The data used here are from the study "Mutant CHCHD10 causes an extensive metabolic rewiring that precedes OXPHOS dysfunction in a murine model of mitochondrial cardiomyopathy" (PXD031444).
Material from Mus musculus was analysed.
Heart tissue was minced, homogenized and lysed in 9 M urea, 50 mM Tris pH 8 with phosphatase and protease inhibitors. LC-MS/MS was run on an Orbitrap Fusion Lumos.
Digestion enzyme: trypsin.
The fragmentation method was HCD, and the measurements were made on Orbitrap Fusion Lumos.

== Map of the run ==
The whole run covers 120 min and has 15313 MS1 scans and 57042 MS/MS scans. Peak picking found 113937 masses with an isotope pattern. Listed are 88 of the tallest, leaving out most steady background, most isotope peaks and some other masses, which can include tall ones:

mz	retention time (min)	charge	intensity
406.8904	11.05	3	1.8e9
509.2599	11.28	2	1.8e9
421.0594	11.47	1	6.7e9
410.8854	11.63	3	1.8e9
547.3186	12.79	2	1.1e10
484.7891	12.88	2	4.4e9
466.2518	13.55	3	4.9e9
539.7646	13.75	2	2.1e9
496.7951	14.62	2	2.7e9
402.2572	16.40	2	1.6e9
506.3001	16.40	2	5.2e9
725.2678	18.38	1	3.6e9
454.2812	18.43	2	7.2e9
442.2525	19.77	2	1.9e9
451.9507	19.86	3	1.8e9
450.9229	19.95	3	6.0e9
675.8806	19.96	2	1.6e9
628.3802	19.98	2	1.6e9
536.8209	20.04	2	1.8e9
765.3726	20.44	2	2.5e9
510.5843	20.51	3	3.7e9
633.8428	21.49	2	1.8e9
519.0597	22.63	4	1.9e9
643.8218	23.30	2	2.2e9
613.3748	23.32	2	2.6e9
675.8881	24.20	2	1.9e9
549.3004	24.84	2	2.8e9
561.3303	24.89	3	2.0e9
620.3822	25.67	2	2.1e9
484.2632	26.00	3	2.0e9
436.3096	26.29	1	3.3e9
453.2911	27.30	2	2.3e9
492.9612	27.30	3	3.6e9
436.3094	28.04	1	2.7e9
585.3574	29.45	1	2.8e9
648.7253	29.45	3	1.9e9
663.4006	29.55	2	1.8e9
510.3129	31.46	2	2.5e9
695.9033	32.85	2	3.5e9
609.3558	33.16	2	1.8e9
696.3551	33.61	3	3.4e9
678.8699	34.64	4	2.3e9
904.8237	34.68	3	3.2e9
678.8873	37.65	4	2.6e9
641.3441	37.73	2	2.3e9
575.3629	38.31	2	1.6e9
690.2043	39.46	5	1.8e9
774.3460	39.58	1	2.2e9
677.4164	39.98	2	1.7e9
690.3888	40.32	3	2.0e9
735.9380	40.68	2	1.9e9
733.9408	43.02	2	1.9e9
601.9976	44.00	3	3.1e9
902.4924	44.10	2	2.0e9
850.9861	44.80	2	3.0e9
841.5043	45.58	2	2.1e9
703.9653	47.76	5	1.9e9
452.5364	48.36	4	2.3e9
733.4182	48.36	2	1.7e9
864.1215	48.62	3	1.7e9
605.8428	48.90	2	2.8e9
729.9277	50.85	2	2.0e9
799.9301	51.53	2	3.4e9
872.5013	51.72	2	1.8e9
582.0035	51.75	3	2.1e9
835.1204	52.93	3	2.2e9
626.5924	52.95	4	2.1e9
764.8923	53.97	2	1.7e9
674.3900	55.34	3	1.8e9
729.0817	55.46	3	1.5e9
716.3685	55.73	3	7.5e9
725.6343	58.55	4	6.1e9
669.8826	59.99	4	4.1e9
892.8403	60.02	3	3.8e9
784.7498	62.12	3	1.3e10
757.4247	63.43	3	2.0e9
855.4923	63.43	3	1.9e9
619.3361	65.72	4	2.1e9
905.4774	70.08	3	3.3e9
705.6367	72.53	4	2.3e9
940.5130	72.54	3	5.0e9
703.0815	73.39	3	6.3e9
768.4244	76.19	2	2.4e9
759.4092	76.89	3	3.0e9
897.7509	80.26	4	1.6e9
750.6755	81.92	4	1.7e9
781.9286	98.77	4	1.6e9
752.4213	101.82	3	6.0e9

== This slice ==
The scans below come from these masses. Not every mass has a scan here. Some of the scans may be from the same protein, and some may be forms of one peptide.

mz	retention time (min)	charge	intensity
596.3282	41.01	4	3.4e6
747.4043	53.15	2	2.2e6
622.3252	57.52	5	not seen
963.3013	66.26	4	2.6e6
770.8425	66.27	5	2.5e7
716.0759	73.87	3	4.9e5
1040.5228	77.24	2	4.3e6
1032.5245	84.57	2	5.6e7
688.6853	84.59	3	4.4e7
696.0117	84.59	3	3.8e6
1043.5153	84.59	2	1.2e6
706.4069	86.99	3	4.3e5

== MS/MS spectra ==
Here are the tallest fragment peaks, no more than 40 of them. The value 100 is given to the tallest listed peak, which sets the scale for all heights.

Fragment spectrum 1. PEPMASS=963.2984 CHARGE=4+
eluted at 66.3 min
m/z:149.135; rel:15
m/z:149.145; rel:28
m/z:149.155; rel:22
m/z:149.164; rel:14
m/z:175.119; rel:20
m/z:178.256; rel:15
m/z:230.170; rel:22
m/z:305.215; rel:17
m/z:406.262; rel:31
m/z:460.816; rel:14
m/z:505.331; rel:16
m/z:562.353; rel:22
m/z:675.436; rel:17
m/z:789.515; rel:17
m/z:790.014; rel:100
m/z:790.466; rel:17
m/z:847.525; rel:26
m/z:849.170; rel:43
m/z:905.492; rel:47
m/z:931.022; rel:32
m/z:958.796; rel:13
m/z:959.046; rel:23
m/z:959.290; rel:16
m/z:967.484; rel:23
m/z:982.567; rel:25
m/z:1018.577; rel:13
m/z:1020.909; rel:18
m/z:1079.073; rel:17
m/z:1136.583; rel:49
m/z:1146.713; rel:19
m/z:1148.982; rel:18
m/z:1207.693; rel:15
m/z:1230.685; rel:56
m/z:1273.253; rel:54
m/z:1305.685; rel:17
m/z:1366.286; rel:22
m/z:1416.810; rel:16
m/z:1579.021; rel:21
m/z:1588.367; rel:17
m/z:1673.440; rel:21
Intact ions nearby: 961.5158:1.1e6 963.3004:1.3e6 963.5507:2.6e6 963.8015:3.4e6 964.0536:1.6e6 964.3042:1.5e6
Candidate sequences:
- [TMTpro]-TVGIDDLTGEPLIQREDDK[TMTpro]PETVIK[TMTpro]R [0.99]
Source protein: GTP:AMP phosphotransferase AK3, mitochondrial (Ak3, Q9WTP7)
Fragment annotation:
m/z:149.135; rel:15; annotation:unknown
m/z:149.145; rel:28; annotation:unknown
m/z:149.155; rel:22; annotation:unknown
m/z:149.164; rel:14; annotation:unknown
m/z:175.119; rel:20; annotation:y1
m/z:178.256; rel:15; annotation:unknown
m/z:230.170; rel:22; annotation:unknown
m/z:305.215; rel:17; annotation:intact tag
m/z:406.262; rel:31; annotation:b1
m/z:460.816; rel:14; annotation:y5++
m/z:505.331; rel:16; annotation:b2
m/z:562.353; rel:22; annotation:b3
m/z:675.436; rel:17; annotation:b4
m/z:789.515; rel:17; annotation:unknown
m/z:790.014; rel:100; annotation:y8++
m/z:790.466; rel:17; annotation:b5
m/z:847.525; rel:26; annotation:y9++
m/z:849.170; rel:43; annotation:y16+++
m/z:905.492; rel:47; annotation:b6
m/z:931.022; rel:32; annotation:unknown
m/z:958.796; rel:13; annotation:precursor-H2O++++
m/z:959.046; rel:23; annotation:precursor-NH3++++
m/z:959.290; rel:16; annotation:precursor-NH3++++ M+1
m/z:967.484; rel:23; annotation:unknown
m/z:982.567; rel:25; annotation:y20+++
m/z:1018.577; rel:13; annotation:b7
m/z:1020.909; rel:18; annotation:y21+++
m/z:1079.073; rel:17; annotation:b17++
m/z:1136.583; rel:49; annotation:b18++
m/z:1146.713; rel:19; annotation:y7
m/z:1148.982; rel:18; annotation:y25+++
m/z:1207.693; rel:15; annotation:unknown
m/z:1230.685; rel:56; annotation:unknown
m/z:1273.253; rel:54; annotation:y16++
m/z:1305.685; rel:17; annotation:b10
m/z:1366.286; rel:22; annotation:y18++
m/z:1416.810; rel:16; annotation:y19++
m/z:1579.021; rel:21; annotation:y8
m/z:1588.367; rel:17; annotation:y22++
m/z:1673.440; rel:21; annotation:y24++

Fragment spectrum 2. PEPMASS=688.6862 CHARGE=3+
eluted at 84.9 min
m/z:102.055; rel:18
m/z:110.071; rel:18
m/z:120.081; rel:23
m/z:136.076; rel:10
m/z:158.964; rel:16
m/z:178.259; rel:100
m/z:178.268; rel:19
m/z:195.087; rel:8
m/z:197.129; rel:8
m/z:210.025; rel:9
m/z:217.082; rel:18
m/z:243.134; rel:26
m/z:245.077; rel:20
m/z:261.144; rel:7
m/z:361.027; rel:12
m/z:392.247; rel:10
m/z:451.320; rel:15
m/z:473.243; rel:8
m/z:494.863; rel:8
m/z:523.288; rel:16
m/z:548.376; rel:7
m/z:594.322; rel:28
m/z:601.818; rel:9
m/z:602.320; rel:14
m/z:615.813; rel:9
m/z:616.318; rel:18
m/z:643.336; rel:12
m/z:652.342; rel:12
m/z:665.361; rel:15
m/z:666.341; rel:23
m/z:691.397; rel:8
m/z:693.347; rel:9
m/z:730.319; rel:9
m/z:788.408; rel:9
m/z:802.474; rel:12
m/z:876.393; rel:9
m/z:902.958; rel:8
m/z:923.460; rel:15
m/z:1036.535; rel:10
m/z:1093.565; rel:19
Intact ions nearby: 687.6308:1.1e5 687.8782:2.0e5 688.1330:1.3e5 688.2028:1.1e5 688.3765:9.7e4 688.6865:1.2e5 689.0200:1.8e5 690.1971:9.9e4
Candidate sequences:
- [TMTpro]-SMAASGNLGHTPFLDEL [0.99]
Source protein: Cytochrome b-c1 complex subunit 2, mitochondrial (Uqcrc2, Q9DB77)
Fragment annotation:
m/z:102.055; rel:18; annotation:immonium E
m/z:110.071; rel:18; annotation:immonium H
m/z:120.081; rel:23; annotation:immonium F
m/z:136.076; rel:10; annotation:unknown
m/z:158.964; rel:16; annotation:unknown
m/z:178.259; rel:100; annotation:unknown
m/z:178.268; rel:19; annotation:unknown
m/z:195.087; rel:8; annotation:unknown
m/z:197.129; rel:8; annotation:unknown
m/z:210.025; rel:9; annotation:unknown
m/z:217.082; rel:18; annotation:unknown
m/z:243.134; rel:26; annotation:y2-H2O
m/z:245.077; rel:20; annotation:unknown
m/z:261.144; rel:7; annotation:y2
m/z:361.027; rel:12; annotation:unknown
m/z:392.247; rel:10; annotation:b1
m/z:451.320; rel:15; annotation:unknown
m/z:473.243; rel:8; annotation:int(PFLD)
m/z:494.863; rel:8; annotation:unknown
m/z:523.288; rel:16; annotation:b2
m/z:548.376; rel:7; annotation:unknown
m/z:594.322; rel:28; annotation:b3
m/z:601.818; rel:9; annotation:unknown
m/z:602.320; rel:14; annotation:unknown
m/z:615.813; rel:9; annotation:b10++
m/z:616.318; rel:18; annotation:unknown
m/z:643.336; rel:12; annotation:unknown
m/z:652.342; rel:12; annotation:unknown
m/z:665.361; rel:15; annotation:b4
m/z:666.341; rel:23; annotation:b11++
m/z:691.397; rel:8; annotation:unknown
m/z:693.347; rel:9; annotation:unknown
m/z:730.319; rel:9; annotation:unknown
m/z:788.408; rel:9; annotation:b13++
m/z:802.474; rel:12; annotation:unknown
m/z:876.393; rel:9; annotation:unknown
m/z:902.958; rel:8; annotation:unknown
m/z:923.460; rel:15; annotation:b7
m/z:1036.535; rel:10; annotation:b8
m/z:1093.565; rel:19; annotation:b9

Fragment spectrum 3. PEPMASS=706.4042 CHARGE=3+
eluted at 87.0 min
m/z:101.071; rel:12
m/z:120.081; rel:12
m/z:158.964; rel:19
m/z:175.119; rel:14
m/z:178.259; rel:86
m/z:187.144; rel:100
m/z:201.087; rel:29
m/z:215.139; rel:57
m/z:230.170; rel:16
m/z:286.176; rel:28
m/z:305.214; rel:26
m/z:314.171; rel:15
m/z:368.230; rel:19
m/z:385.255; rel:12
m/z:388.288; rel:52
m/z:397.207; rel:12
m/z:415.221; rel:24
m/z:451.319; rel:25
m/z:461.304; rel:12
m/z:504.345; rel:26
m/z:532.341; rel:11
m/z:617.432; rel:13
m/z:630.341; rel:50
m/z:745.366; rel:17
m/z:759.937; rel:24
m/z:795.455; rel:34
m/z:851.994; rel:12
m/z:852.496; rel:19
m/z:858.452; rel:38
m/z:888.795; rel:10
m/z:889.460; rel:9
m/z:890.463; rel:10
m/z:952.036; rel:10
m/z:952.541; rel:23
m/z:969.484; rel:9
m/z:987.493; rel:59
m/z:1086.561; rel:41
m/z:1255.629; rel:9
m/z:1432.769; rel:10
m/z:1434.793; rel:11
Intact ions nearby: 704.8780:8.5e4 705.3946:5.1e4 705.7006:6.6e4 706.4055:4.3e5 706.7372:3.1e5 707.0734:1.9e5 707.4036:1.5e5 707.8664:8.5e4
Candidate sequences:
- TLAEIAK[TMTpro]VELDNMPLR [0.99]
Source protein: Non-POU domain-containing octamer-binding protein (Nono, Q99K48)
Fragment annotation:
m/z:101.071; rel:12; annotation:unknown
m/z:120.081; rel:12; annotation:unknown
m/z:158.964; rel:19; annotation:unknown
m/z:175.119; rel:14; annotation:y1
m/z:178.259; rel:86; annotation:unknown
m/z:187.144; rel:100; annotation:a2
m/z:201.087; rel:29; annotation:int(AE)
m/z:215.139; rel:57; annotation:b2
m/z:230.170; rel:16; annotation:unknown
m/z:286.176; rel:28; annotation:b3
m/z:305.214; rel:26; annotation:intact tag
m/z:314.171; rel:15; annotation:int(LAE)
m/z:368.230; rel:19; annotation:y3-NH3
m/z:385.255; rel:12; annotation:y3
m/z:388.288; rel:52; annotation:unknown
m/z:397.207; rel:12; annotation:b4-H2O
m/z:415.221; rel:24; annotation:b4
m/z:451.319; rel:25; annotation:unknown
m/z:461.304; rel:12; annotation:unknown
m/z:504.345; rel:26; annotation:int(AK[TMTpro])
m/z:532.341; rel:11; annotation:unknown
m/z:617.432; rel:13; annotation:int(IAK[TMTpro])
m/z:630.341; rel:50; annotation:y5
m/z:745.366; rel:17; annotation:y6
m/z:759.937; rel:24; annotation:y10++
m/z:795.455; rel:34; annotation:y11++
m/z:851.994; rel:12; annotation:y12++
m/z:852.496; rel:19; annotation:y12++ M+1
m/z:858.452; rel:38; annotation:y7
m/z:888.795; rel:10; annotation:unknown
m/z:889.460; rel:9; annotation:unknown
m/z:890.463; rel:10; annotation:unknown
m/z:952.036; rel:10; annotation:y14++
m/z:952.541; rel:23; annotation:y14++ M+1
m/z:969.484; rel:9; annotation:y8-H2O
m/z:987.493; rel:59; annotation:y8
m/z:1086.561; rel:41; annotation:y9
m/z:1255.629; rel:9; annotation:unknown
m/z:1432.769; rel:10; annotation:unknown
m/z:1434.793; rel:11; annotation:unknown

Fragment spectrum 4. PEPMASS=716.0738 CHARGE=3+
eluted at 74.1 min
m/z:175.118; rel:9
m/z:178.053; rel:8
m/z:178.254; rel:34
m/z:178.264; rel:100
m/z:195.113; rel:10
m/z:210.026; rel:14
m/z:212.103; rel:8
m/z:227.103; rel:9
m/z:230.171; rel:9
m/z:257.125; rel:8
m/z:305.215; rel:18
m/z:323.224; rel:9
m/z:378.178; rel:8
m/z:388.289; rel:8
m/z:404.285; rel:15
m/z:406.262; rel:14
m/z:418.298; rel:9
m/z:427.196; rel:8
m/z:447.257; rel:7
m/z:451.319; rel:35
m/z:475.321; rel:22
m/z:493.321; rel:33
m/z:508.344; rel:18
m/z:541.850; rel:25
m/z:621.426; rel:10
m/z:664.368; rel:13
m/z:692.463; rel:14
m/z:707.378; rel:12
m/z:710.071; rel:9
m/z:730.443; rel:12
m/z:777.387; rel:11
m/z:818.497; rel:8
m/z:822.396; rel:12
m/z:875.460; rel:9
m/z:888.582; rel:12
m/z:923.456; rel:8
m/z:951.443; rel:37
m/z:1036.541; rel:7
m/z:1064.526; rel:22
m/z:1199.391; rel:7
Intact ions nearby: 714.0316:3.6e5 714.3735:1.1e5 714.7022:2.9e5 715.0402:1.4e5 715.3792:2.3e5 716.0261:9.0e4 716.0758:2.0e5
Candidate sequences:
- [TMTpro]-IC[Carbamidomethyl]EDEIPPPVALGK[TMTpro] [0.99]
Source protein: Coiled-coil and C2 domain-containing protein 1B (Cc2d1b, Q8BRN9)
Fragment annotation:
m/z:175.118; rel:9; annotation:unknown
m/z:178.053; rel:8; annotation:unknown
m/z:178.254; rel:34; annotation:unknown
m/z:178.264; rel:100; annotation:unknown
m/z:195.113; rel:10; annotation:unknown
m/z:210.026; rel:14; annotation:unknown
m/z:212.103; rel:8; annotation:unknown
m/z:227.103; rel:9; annotation:unknown
m/z:230.171; rel:9; annotation:unknown
m/z:257.125; rel:8; annotation:unknown
m/z:305.215; rel:18; annotation:intact tag
m/z:323.224; rel:9; annotation:unknown
m/z:378.178; rel:8; annotation:unknown
m/z:388.289; rel:8; annotation:unknown
m/z:404.285; rel:15; annotation:unknown
m/z:406.262; rel:14; annotation:unknown
m/z:418.298; rel:9; annotation:b1
m/z:427.196; rel:8; annotation:unknown
m/z:447.257; rel:7; annotation:unknown
m/z:451.319; rel:35; annotation:y1
m/z:475.321; rel:22; annotation:unknown
m/z:493.321; rel:33; annotation:y7++
m/z:508.344; rel:18; annotation:y2
m/z:541.850; rel:25; annotation:y8++
m/z:621.426; rel:10; annotation:y3
m/z:664.368; rel:13; annotation:unknown
m/z:692.463; rel:14; annotation:y4
m/z:707.378; rel:12; annotation:b3
m/z:710.071; rel:9; annotation:precursor-H2O+++
m/z:730.443; rel:12; annotation:unknown
m/z:777.387; rel:11; annotation:unknown
m/z:818.497; rel:8; annotation:unknown
m/z:822.396; rel:12; annotation:b4
m/z:875.460; rel:9; annotation:unknown
m/z:888.582; rel:12; annotation:y6
m/z:923.456; rel:8; annotation:unknown
m/z:951.443; rel:37; annotation:b5
m/z:1036.541; rel:7; annotation:unknown
m/z:1064.526; rel:22; annotation:b6
m/z:1199.391; rel:7; annotation:unknown

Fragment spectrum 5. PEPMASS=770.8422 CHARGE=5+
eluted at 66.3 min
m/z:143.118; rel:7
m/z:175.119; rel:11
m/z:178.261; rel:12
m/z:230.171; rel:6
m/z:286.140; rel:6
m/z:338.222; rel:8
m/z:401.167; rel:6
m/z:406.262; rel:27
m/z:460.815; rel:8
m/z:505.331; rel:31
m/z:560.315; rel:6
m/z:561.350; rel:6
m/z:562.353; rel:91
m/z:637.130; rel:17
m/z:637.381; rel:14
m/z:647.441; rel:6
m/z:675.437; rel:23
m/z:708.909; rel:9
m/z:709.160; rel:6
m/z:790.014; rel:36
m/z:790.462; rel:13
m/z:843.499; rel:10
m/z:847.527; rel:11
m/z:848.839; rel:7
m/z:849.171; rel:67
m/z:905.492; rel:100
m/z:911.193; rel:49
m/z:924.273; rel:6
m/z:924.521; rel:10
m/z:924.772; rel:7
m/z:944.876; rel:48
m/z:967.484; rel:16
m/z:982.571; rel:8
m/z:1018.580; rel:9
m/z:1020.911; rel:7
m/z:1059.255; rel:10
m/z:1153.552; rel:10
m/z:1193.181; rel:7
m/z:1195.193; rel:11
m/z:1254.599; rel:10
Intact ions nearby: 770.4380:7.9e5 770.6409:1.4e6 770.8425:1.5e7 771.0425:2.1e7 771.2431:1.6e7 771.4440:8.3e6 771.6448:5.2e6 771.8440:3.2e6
The same neutral mass as scan 1, in a different charge state and at about the same time. The peaks in common include scan 1's b7, y1, y5++, y8++, y9++, y16+++, y20+++ and y21+++.
Candidate sequences:
- [TMTpro]-TVGIDDLTGEPLIQREDDK[TMTpro]PETVIK[TMTpro]R [0.99]
Source protein: GTP:AMP phosphotransferase AK3, mitochondrial (Ak3, Q9WTP7)
Fragment annotation:
m/z:143.118; rel:7; annotation:unknown
m/z:175.119; rel:11; annotation:y1
m/z:178.261; rel:12; annotation:unknown
m/z:230.171; rel:6; annotation:unknown
m/z:286.140; rel:6; annotation:int(GID)
m/z:338.222; rel:8; annotation:unknown
m/z:401.167; rel:6; annotation:int(GIDD)
m/z:406.262; rel:27; annotation:b1
m/z:460.815; rel:8; annotation:y5++
m/z:505.331; rel:31; annotation:b2
m/z:560.315; rel:6; annotation:unknown
m/z:561.350; rel:6; annotation:unknown
m/z:562.353; rel:91; annotation:b3
m/z:637.130; rel:17; annotation:unknown
m/z:637.381; rel:14; annotation:unknown
m/z:647.441; rel:6; annotation:a4
m/z:675.437; rel:23; annotation:b4
m/z:708.909; rel:9; annotation:unknown
m/z:709.160; rel:6; annotation:unknown
m/z:790.014; rel:36; annotation:y8++
m/z:790.462; rel:13; annotation:b5
m/z:843.499; rel:10; annotation:unknown
m/z:847.527; rel:11; annotation:y9++
m/z:848.839; rel:7; annotation:unknown
m/z:849.171; rel:67; annotation:y16+++
m/z:905.492; rel:100; annotation:b6
m/z:911.193; rel:49; annotation:y18+++
m/z:924.273; rel:6; annotation:unknown
m/z:924.521; rel:10; annotation:unknown
m/z:924.772; rel:7; annotation:unknown
m/z:944.876; rel:48; annotation:y19+++
m/z:967.484; rel:16; annotation:unknown
m/z:982.571; rel:8; annotation:y20+++
m/z:1018.580; rel:9; annotation:b7
m/z:1020.911; rel:7; annotation:y21+++
m/z:1059.255; rel:10; annotation:y22+++
m/z:1153.552; rel:10; annotation:unknown
m/z:1193.181; rel:7; annotation:unknown
m/z:1195.193; rel:11; annotation:unknown
m/z:1254.599; rel:10; annotation:unknown

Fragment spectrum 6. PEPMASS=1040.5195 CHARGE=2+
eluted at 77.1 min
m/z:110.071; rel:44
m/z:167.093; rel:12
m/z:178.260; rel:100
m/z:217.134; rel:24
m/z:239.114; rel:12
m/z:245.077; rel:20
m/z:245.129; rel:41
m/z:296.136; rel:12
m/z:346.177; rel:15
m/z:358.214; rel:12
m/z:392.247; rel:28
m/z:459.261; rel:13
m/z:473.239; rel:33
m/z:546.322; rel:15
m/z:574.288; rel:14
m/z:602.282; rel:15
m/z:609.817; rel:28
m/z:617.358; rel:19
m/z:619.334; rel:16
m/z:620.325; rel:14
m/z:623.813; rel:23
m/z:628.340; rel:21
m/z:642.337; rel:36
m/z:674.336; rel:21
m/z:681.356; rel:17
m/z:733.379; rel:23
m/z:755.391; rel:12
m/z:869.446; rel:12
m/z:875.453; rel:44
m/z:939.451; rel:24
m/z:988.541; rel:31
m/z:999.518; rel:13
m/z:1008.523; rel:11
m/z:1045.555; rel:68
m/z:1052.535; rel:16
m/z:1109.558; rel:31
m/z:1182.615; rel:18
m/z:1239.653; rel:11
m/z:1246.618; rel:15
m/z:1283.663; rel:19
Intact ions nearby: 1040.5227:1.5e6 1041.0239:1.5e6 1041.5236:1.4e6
Against scan 2, this peptide measures about 15.99 Da heavier. The peaks in common include that scan's b1. Shifted by that mass, divided by the ion's charge: scan 2's b4 to 681.356, b7 to 939.451, b8 to 1052.535, b9 to 1109.558, b10++ to 623.813.
Candidate sequences:
- [TMTpro]-SM[Oxidation]AASGNLGHTPFLDEL [0.90]
Source protein: Cytochrome b-c1 complex subunit 2, mitochondrial (Uqcrc2, Q9DB77)
Fragment annotation:
m/z:110.071; rel:44; annotation:immonium H
m/z:167.093; rel:12; annotation:unknown
m/z:178.260; rel:100; annotation:unknown
m/z:217.134; rel:24; annotation:unknown
m/z:239.114; rel:12; annotation:unknown
m/z:245.077; rel:20; annotation:unknown
m/z:245.129; rel:41; annotation:unknown
m/z:296.136; rel:12; annotation:int(GHT)
m/z:346.177; rel:15; annotation:int(TPF)
m/z:358.214; rel:12; annotation:int(PFL)
m/z:392.247; rel:28; annotation:b1
m/z:459.261; rel:13; annotation:int(TPFL)
m/z:473.239; rel:33; annotation:int(PFLD)
m/z:546.322; rel:15; annotation:b3-CH4SO
m/z:574.288; rel:14; annotation:unknown
m/z:602.282; rel:15; annotation:int(PFLDE)
m/z:609.817; rel:28; annotation:unknown
m/z:617.358; rel:19; annotation:b4-CH4SO
m/z:619.334; rel:16; annotation:unknown
m/z:620.325; rel:14; annotation:unknown
m/z:623.813; rel:23; annotation:b10++
m/z:628.340; rel:21; annotation:unknown
m/z:642.337; rel:36; annotation:unknown
m/z:674.336; rel:21; annotation:b11++
m/z:681.356; rel:17; annotation:b4
m/z:733.379; rel:23; annotation:y6
m/z:755.391; rel:12; annotation:unknown
m/z:869.446; rel:12; annotation:unknown
m/z:875.453; rel:44; annotation:b7-CH4SO
m/z:939.451; rel:24; annotation:b7
m/z:988.541; rel:31; annotation:b8-CH4SO
m/z:999.518; rel:13; annotation:unknown
m/z:1008.523; rel:11; annotation:precursor-CH4SO++
m/z:1045.555; rel:68; annotation:b9-CH4SO
m/z:1052.535; rel:16; annotation:b8
m/z:1109.558; rel:31; annotation:b9
m/z:1182.615; rel:18; annotation:b10-CH4SO
m/z:1239.653; rel:11; annotation:unknown
m/z:1246.618; rel:15; annotation:b10
m/z:1283.663; rel:19; annotation:b11-CH4SO

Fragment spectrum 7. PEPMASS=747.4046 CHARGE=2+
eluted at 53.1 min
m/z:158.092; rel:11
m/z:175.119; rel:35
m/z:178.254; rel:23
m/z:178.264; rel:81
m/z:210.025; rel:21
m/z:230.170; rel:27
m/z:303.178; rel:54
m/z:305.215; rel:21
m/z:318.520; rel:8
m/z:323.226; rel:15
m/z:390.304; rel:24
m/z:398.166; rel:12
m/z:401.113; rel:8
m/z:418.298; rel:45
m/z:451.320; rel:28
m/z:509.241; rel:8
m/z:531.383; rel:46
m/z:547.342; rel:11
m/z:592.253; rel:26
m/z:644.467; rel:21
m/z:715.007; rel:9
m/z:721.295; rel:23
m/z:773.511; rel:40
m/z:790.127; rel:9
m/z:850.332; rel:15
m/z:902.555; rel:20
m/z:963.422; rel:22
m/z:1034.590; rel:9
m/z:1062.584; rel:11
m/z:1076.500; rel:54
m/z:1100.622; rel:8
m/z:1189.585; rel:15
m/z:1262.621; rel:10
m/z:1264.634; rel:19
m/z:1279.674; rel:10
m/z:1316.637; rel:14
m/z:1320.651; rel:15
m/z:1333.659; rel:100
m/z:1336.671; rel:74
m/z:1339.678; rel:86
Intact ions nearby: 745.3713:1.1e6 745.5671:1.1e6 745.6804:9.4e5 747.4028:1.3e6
Candidate sequences:
- [TMTpro]-LLLEEC[Carbamidomethyl]EQR [0.99]
Source protein: Microtubule-actin cross-linking factor 1, isoforms 1/2/3/4 (Macf1, Q9QXZ0)
Fragment annotation:
m/z:158.092; rel:11; annotation:y1-NH3
m/z:175.119; rel:35; annotation:y1
m/z:178.254; rel:23; annotation:unknown
m/z:178.264; rel:81; annotation:unknown
m/z:210.025; rel:21; annotation:unknown
m/z:230.170; rel:27; annotation:unknown
m/z:303.178; rel:54; annotation:y2
m/z:305.215; rel:21; annotation:intact tag
m/z:318.520; rel:8; annotation:unknown
m/z:323.226; rel:15; annotation:unknown
m/z:390.304; rel:24; annotation:a1
m/z:398.166; rel:12; annotation:unknown
m/z:401.113; rel:8; annotation:unknown
m/z:418.298; rel:45; annotation:b1
m/z:451.320; rel:28; annotation:unknown
m/z:509.241; rel:8; annotation:unknown
m/z:531.383; rel:46; annotation:b2
m/z:547.342; rel:11; annotation:unknown
m/z:592.253; rel:26; annotation:y4
m/z:644.467; rel:21; annotation:b3
m/z:715.007; rel:9; annotation:unknown
m/z:721.295; rel:23; annotation:y5
m/z:773.511; rel:40; annotation:b4
m/z:790.127; rel:9; annotation:unknown
m/z:850.332; rel:15; annotation:y6
m/z:902.555; rel:20; annotation:b5
m/z:963.422; rel:22; annotation:y7
m/z:1034.590; rel:9; annotation:a6
m/z:1062.584; rel:11; annotation:b6
m/z:1076.500; rel:54; annotation:y8
m/z:1100.622; rel:8; annotation:unknown
m/z:1189.585; rel:15; annotation:unknown
m/z:1262.621; rel:10; annotation:unknown
m/z:1264.634; rel:19; annotation:unknown
m/z:1279.674; rel:10; annotation:unknown
m/z:1316.637; rel:14; annotation:unknown
m/z:1320.651; rel:15; annotation:unknown
m/z:1333.659; rel:100; annotation:unknown
m/z:1336.671; rel:74; annotation:unknown
m/z:1339.678; rel:86; annotation:unknown

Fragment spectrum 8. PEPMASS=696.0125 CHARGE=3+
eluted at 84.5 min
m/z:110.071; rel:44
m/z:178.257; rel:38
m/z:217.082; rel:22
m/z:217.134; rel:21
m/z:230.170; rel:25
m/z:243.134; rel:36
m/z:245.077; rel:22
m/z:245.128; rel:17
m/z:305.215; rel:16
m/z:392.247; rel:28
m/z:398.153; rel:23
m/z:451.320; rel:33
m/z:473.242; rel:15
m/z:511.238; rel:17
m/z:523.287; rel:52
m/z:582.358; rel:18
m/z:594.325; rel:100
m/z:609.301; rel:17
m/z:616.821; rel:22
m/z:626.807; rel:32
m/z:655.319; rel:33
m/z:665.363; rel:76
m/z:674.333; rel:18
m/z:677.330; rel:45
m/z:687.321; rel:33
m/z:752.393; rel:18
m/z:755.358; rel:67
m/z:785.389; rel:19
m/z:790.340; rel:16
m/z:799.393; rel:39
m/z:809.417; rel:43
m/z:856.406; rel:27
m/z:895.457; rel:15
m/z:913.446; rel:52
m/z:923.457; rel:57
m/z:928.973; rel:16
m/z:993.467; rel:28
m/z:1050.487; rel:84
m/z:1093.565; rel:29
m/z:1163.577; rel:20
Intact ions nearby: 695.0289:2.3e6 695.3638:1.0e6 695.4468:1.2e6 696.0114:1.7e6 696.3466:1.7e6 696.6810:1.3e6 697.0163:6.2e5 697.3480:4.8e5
Against scan 2, the neutral mass is about 21.98 Da heavier. The peaks in common include scan 2's b1, b2, b3, b4, b7 and b9.
Candidate sequences:
- [TMTpro]-SMAASGNLGHTPFLDEL with a sodium ion in place of a proton (+21.982 Da); the site is not settled [0.90]
Source protein: Cytochrome b-c1 complex subunit 2, mitochondrial (Uqcrc2, Q9DB77)
Fragment annotation:
m/z:110.071; rel:44; annotation:immonium H
m/z:178.257; rel:38; annotation:unknown
m/z:217.082; rel:22; annotation:unknown
m/z:217.134; rel:21; annotation:int(PF-CO)
m/z:230.170; rel:25; annotation:unknown
m/z:243.134; rel:36; annotation:y2-H2O
m/z:245.077; rel:22; annotation:unknown
m/z:245.128; rel:17; annotation:int(PF)
m/z:305.215; rel:16; annotation:intact tag
m/z:392.247; rel:28; annotation:b1
m/z:398.153; rel:23; annotation:y3
m/z:451.320; rel:33; annotation:unknown
m/z:473.242; rel:15; annotation:unknown
m/z:511.238; rel:17; annotation:y4
m/z:523.287; rel:52; annotation:b2
m/z:582.358; rel:18; annotation:unknown
m/z:594.325; rel:100; annotation:b3
m/z:609.301; rel:17; annotation:unknown
m/z:616.821; rel:22; annotation:unknown
m/z:626.807; rel:32; annotation:unknown
m/z:655.319; rel:33; annotation:unknown
m/z:665.363; rel:76; annotation:b4
m/z:674.333; rel:18; annotation:unknown
m/z:677.330; rel:45; annotation:unknown
m/z:687.321; rel:33; annotation:unknown
m/z:752.393; rel:18; annotation:b5
m/z:755.358; rel:67; annotation:y6
m/z:785.389; rel:19; annotation:unknown
m/z:790.340; rel:16; annotation:unknown
m/z:799.393; rel:39; annotation:unknown
m/z:809.417; rel:43; annotation:b6
m/z:856.406; rel:27; annotation:y7
m/z:895.457; rel:15; annotation:a7
m/z:913.446; rel:52; annotation:b15++
m/z:923.457; rel:57; annotation:b7
m/z:928.973; rel:16; annotation:unknown
m/z:993.467; rel:28; annotation:y8
m/z:1050.487; rel:84; annotation:y9
m/z:1093.565; rel:29; annotation:b9
m/z:1163.577; rel:20; annotation:y10

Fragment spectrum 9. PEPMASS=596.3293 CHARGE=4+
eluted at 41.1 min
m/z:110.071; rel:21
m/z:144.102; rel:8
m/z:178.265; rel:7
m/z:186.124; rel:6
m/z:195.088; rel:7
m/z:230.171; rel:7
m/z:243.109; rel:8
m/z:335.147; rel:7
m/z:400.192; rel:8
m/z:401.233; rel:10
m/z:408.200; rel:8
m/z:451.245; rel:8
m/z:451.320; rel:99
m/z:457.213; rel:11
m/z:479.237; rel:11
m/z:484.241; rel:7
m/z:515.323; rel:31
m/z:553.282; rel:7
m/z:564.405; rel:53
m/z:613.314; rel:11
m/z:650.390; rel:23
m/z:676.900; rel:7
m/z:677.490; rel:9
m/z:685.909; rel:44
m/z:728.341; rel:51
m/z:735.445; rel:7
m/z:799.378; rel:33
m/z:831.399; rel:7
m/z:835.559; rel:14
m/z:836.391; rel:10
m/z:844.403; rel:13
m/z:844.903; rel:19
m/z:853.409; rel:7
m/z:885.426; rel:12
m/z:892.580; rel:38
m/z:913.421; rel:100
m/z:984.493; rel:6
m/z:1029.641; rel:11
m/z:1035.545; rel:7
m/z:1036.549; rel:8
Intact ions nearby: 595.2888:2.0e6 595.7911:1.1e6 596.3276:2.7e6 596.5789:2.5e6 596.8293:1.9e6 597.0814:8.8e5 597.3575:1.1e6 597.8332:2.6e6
Candidate sequences: unidentified

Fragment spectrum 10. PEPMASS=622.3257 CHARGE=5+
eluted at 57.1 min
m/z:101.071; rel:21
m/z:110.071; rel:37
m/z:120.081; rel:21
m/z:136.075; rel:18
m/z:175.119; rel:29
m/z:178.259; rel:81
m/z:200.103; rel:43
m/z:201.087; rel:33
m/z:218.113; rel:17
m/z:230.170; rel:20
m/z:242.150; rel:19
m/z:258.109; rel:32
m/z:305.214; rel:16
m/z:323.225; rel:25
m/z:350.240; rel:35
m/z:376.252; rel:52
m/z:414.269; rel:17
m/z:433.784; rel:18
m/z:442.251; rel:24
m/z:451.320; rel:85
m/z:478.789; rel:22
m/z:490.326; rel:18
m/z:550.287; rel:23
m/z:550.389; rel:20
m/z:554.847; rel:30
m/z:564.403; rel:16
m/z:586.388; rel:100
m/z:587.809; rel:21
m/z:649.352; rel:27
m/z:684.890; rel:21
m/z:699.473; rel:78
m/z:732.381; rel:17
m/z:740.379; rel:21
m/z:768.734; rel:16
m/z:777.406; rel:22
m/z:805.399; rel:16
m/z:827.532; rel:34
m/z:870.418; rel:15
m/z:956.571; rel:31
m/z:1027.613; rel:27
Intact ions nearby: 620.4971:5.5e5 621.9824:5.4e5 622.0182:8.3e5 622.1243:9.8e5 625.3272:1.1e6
Candidate sequences:
- [TMTpro]-EK[TMTpro]LEMEMEAARHEHQVMLMR selected as M+1 [0.90]
Source protein: Non-POU domain-containing octamer-binding protein (Nono, Q99K48)
Fragment annotation:
m/z:101.071; rel:21; annotation:immonium Q
m/z:110.071; rel:37; annotation:immonium H
m/z:120.081; rel:21; annotation:unknown
m/z:136.075; rel:18; annotation:unknown
m/z:175.119; rel:29; annotation:y1
m/z:178.259; rel:81; annotation:unknown
m/z:200.103; rel:43; annotation:unknown
m/z:201.087; rel:33; annotation:unknown
m/z:218.113; rel:17; annotation:unknown
m/z:230.170; rel:20; annotation:unknown
m/z:242.150; rel:19; annotation:unknown
m/z:258.109; rel:32; annotation:unknown
m/z:305.214; rel:16; annotation:intact tag
m/z:323.225; rel:25; annotation:unknown
m/z:350.240; rel:35; annotation:unknown
m/z:376.252; rel:52; annotation:unknown
m/z:414.269; rel:17; annotation:unknown
m/z:433.784; rel:18; annotation:b2++
m/z:442.251; rel:24; annotation:unknown
m/z:451.320; rel:85; annotation:unknown
m/z:478.789; rel:22; annotation:unknown
m/z:490.326; rel:18; annotation:b3++
m/z:550.287; rel:23; annotation:y4
m/z:550.389; rel:20; annotation:unknown
m/z:554.847; rel:30; annotation:b4++
m/z:564.403; rel:16; annotation:unknown
m/z:586.388; rel:100; annotation:unknown
m/z:587.809; rel:21; annotation:unknown
m/z:649.352; rel:27; annotation:y5
m/z:684.890; rel:21; annotation:b6++
m/z:699.473; rel:78; annotation:unknown
m/z:732.381; rel:17; annotation:unknown
m/z:740.379; rel:21; annotation:unknown
m/z:768.734; rel:16; annotation:unknown
m/z:777.406; rel:22; annotation:y6
m/z:805.399; rel:16; annotation:unknown
m/z:827.532; rel:34; annotation:unknown
m/z:870.418; rel:15; annotation:unknown
m/z:956.571; rel:31; annotation:unknown
m/z:1027.613; rel:27; annotation:unknown

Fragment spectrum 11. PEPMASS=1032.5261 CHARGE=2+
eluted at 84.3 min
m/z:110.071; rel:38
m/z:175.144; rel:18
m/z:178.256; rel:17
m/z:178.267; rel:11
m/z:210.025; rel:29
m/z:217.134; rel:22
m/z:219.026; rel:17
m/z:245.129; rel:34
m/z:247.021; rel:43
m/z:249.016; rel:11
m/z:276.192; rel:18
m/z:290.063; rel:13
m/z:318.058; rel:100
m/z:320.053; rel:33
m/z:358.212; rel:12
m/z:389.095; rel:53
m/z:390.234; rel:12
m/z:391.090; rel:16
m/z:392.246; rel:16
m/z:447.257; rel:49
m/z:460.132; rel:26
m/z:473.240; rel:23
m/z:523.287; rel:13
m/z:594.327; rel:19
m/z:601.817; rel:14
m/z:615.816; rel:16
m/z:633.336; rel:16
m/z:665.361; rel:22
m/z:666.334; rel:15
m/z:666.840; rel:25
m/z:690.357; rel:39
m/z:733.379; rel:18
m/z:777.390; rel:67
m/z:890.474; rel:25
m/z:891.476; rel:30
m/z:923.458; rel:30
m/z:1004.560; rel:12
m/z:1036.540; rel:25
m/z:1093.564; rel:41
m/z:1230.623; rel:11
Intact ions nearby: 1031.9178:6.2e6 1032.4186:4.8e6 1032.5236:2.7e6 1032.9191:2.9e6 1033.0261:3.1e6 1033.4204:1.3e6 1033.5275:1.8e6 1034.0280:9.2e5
Same neutral mass as scan 2, at another charge. Shared peaks include that scan's b2, b3, b4, b7, b8, b9, b10++ and b11++.
Candidate sequences:
- [TMTpro]-SMAASGNLGHTPFLDEL [0.99]
Source protein: Cytochrome b-c1 complex subunit 2, mitochondrial (Uqcrc2, Q9DB77)
Fragment annotation:
m/z:110.071; rel:38; annotation:immonium H
m/z:175.144; rel:18; annotation:unknown
m/z:178.256; rel:17; annotation:unknown
m/z:178.267; rel:11; annotation:unknown
m/z:210.025; rel:29; annotation:unknown
m/z:217.134; rel:22; annotation:unknown
m/z:219.026; rel:17; annotation:unknown
m/z:245.129; rel:34; annotation:unknown
m/z:247.021; rel:43; annotation:unknown
m/z:249.016; rel:11; annotation:unknown
m/z:276.192; rel:18; annotation:unknown
m/z:290.063; rel:13; annotation:unknown
m/z:318.058; rel:100; annotation:unknown
m/z:320.053; rel:33; annotation:unknown
m/z:358.212; rel:12; annotation:int(PFL)
m/z:389.095; rel:53; annotation:unknown
m/z:390.234; rel:12; annotation:unknown
m/z:391.090; rel:16; annotation:unknown
m/z:392.246; rel:16; annotation:b1
m/z:447.257; rel:49; annotation:unknown
m/z:460.132; rel:26; annotation:unknown
m/z:473.240; rel:23; annotation:int(PFLD)
m/z:523.287; rel:13; annotation:b2
m/z:594.327; rel:19; annotation:b3
m/z:601.817; rel:14; annotation:unknown
m/z:615.816; rel:16; annotation:b10++
m/z:633.336; rel:16; annotation:unknown
m/z:665.361; rel:22; annotation:b4
m/z:666.334; rel:15; annotation:b11++
m/z:666.840; rel:25; annotation:unknown
m/z:690.357; rel:39; annotation:unknown
m/z:733.379; rel:18; annotation:y6
m/z:777.390; rel:67; annotation:unknown
m/z:890.474; rel:25; annotation:unknown
m/z:891.476; rel:30; annotation:unknown
m/z:923.458; rel:30; annotation:b7
m/z:1004.560; rel:12; annotation:unknown
m/z:1036.540; rel:25; annotation:b8
m/z:1093.564; rel:41; annotation:b9
m/z:1230.623; rel:11; annotation:b10

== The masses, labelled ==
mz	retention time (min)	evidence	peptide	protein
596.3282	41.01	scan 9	unassigned	-
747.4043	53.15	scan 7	[TMTpro]-LLLEEC[Carbamidomethyl]EQR	Macf1
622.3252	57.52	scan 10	[TMTpro]-EK[TMTpro]LEMEMEAARHEHQVMLMR selected as M+1	Nono
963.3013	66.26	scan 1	[TMTpro]-TVGIDDLTGEPLIQREDDK[TMTpro]PETVIK[TMTpro]R	Ak3
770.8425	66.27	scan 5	[TMTpro]-TVGIDDLTGEPLIQREDDK[TMTpro]PETVIK[TMTpro]R	Ak3
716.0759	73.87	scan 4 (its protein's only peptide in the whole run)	[TMTpro]-IC[Carbamidomethyl]EDEIPPPVALGK[TMTpro]	Cc2d1b (rests on one peptide)
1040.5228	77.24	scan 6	[TMTpro]-SM[Oxidation]AASGNLGHTPFLDEL	Uqcrc2
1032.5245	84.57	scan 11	[TMTpro]-SMAASGNLGHTPFLDEL	Uqcrc2
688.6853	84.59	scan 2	[TMTpro]-SMAASGNLGHTPFLDEL	Uqcrc2
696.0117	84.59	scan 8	[TMTpro]-SMAASGNLGHTPFLDEL and a sodium ion in place of a proton (+21.982 Da), position not fixed by the fragments	Uqcrc2
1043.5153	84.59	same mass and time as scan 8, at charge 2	[TMTpro]-SMAASGNLGHTPFLDEL with a sodium ion in place of a proton (+21.982 Da) (unlocalised)	Uqcrc2
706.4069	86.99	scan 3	TLAEIAK[TMTpro]VELDNMPLR	Nono

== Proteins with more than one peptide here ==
- Scans 3 and 10: 2 peptides of Non-POU domain-containing octamer-binding protein (Nono, Q99K48). These scans cover residues 122-137 and 296-315 of its 473 residues.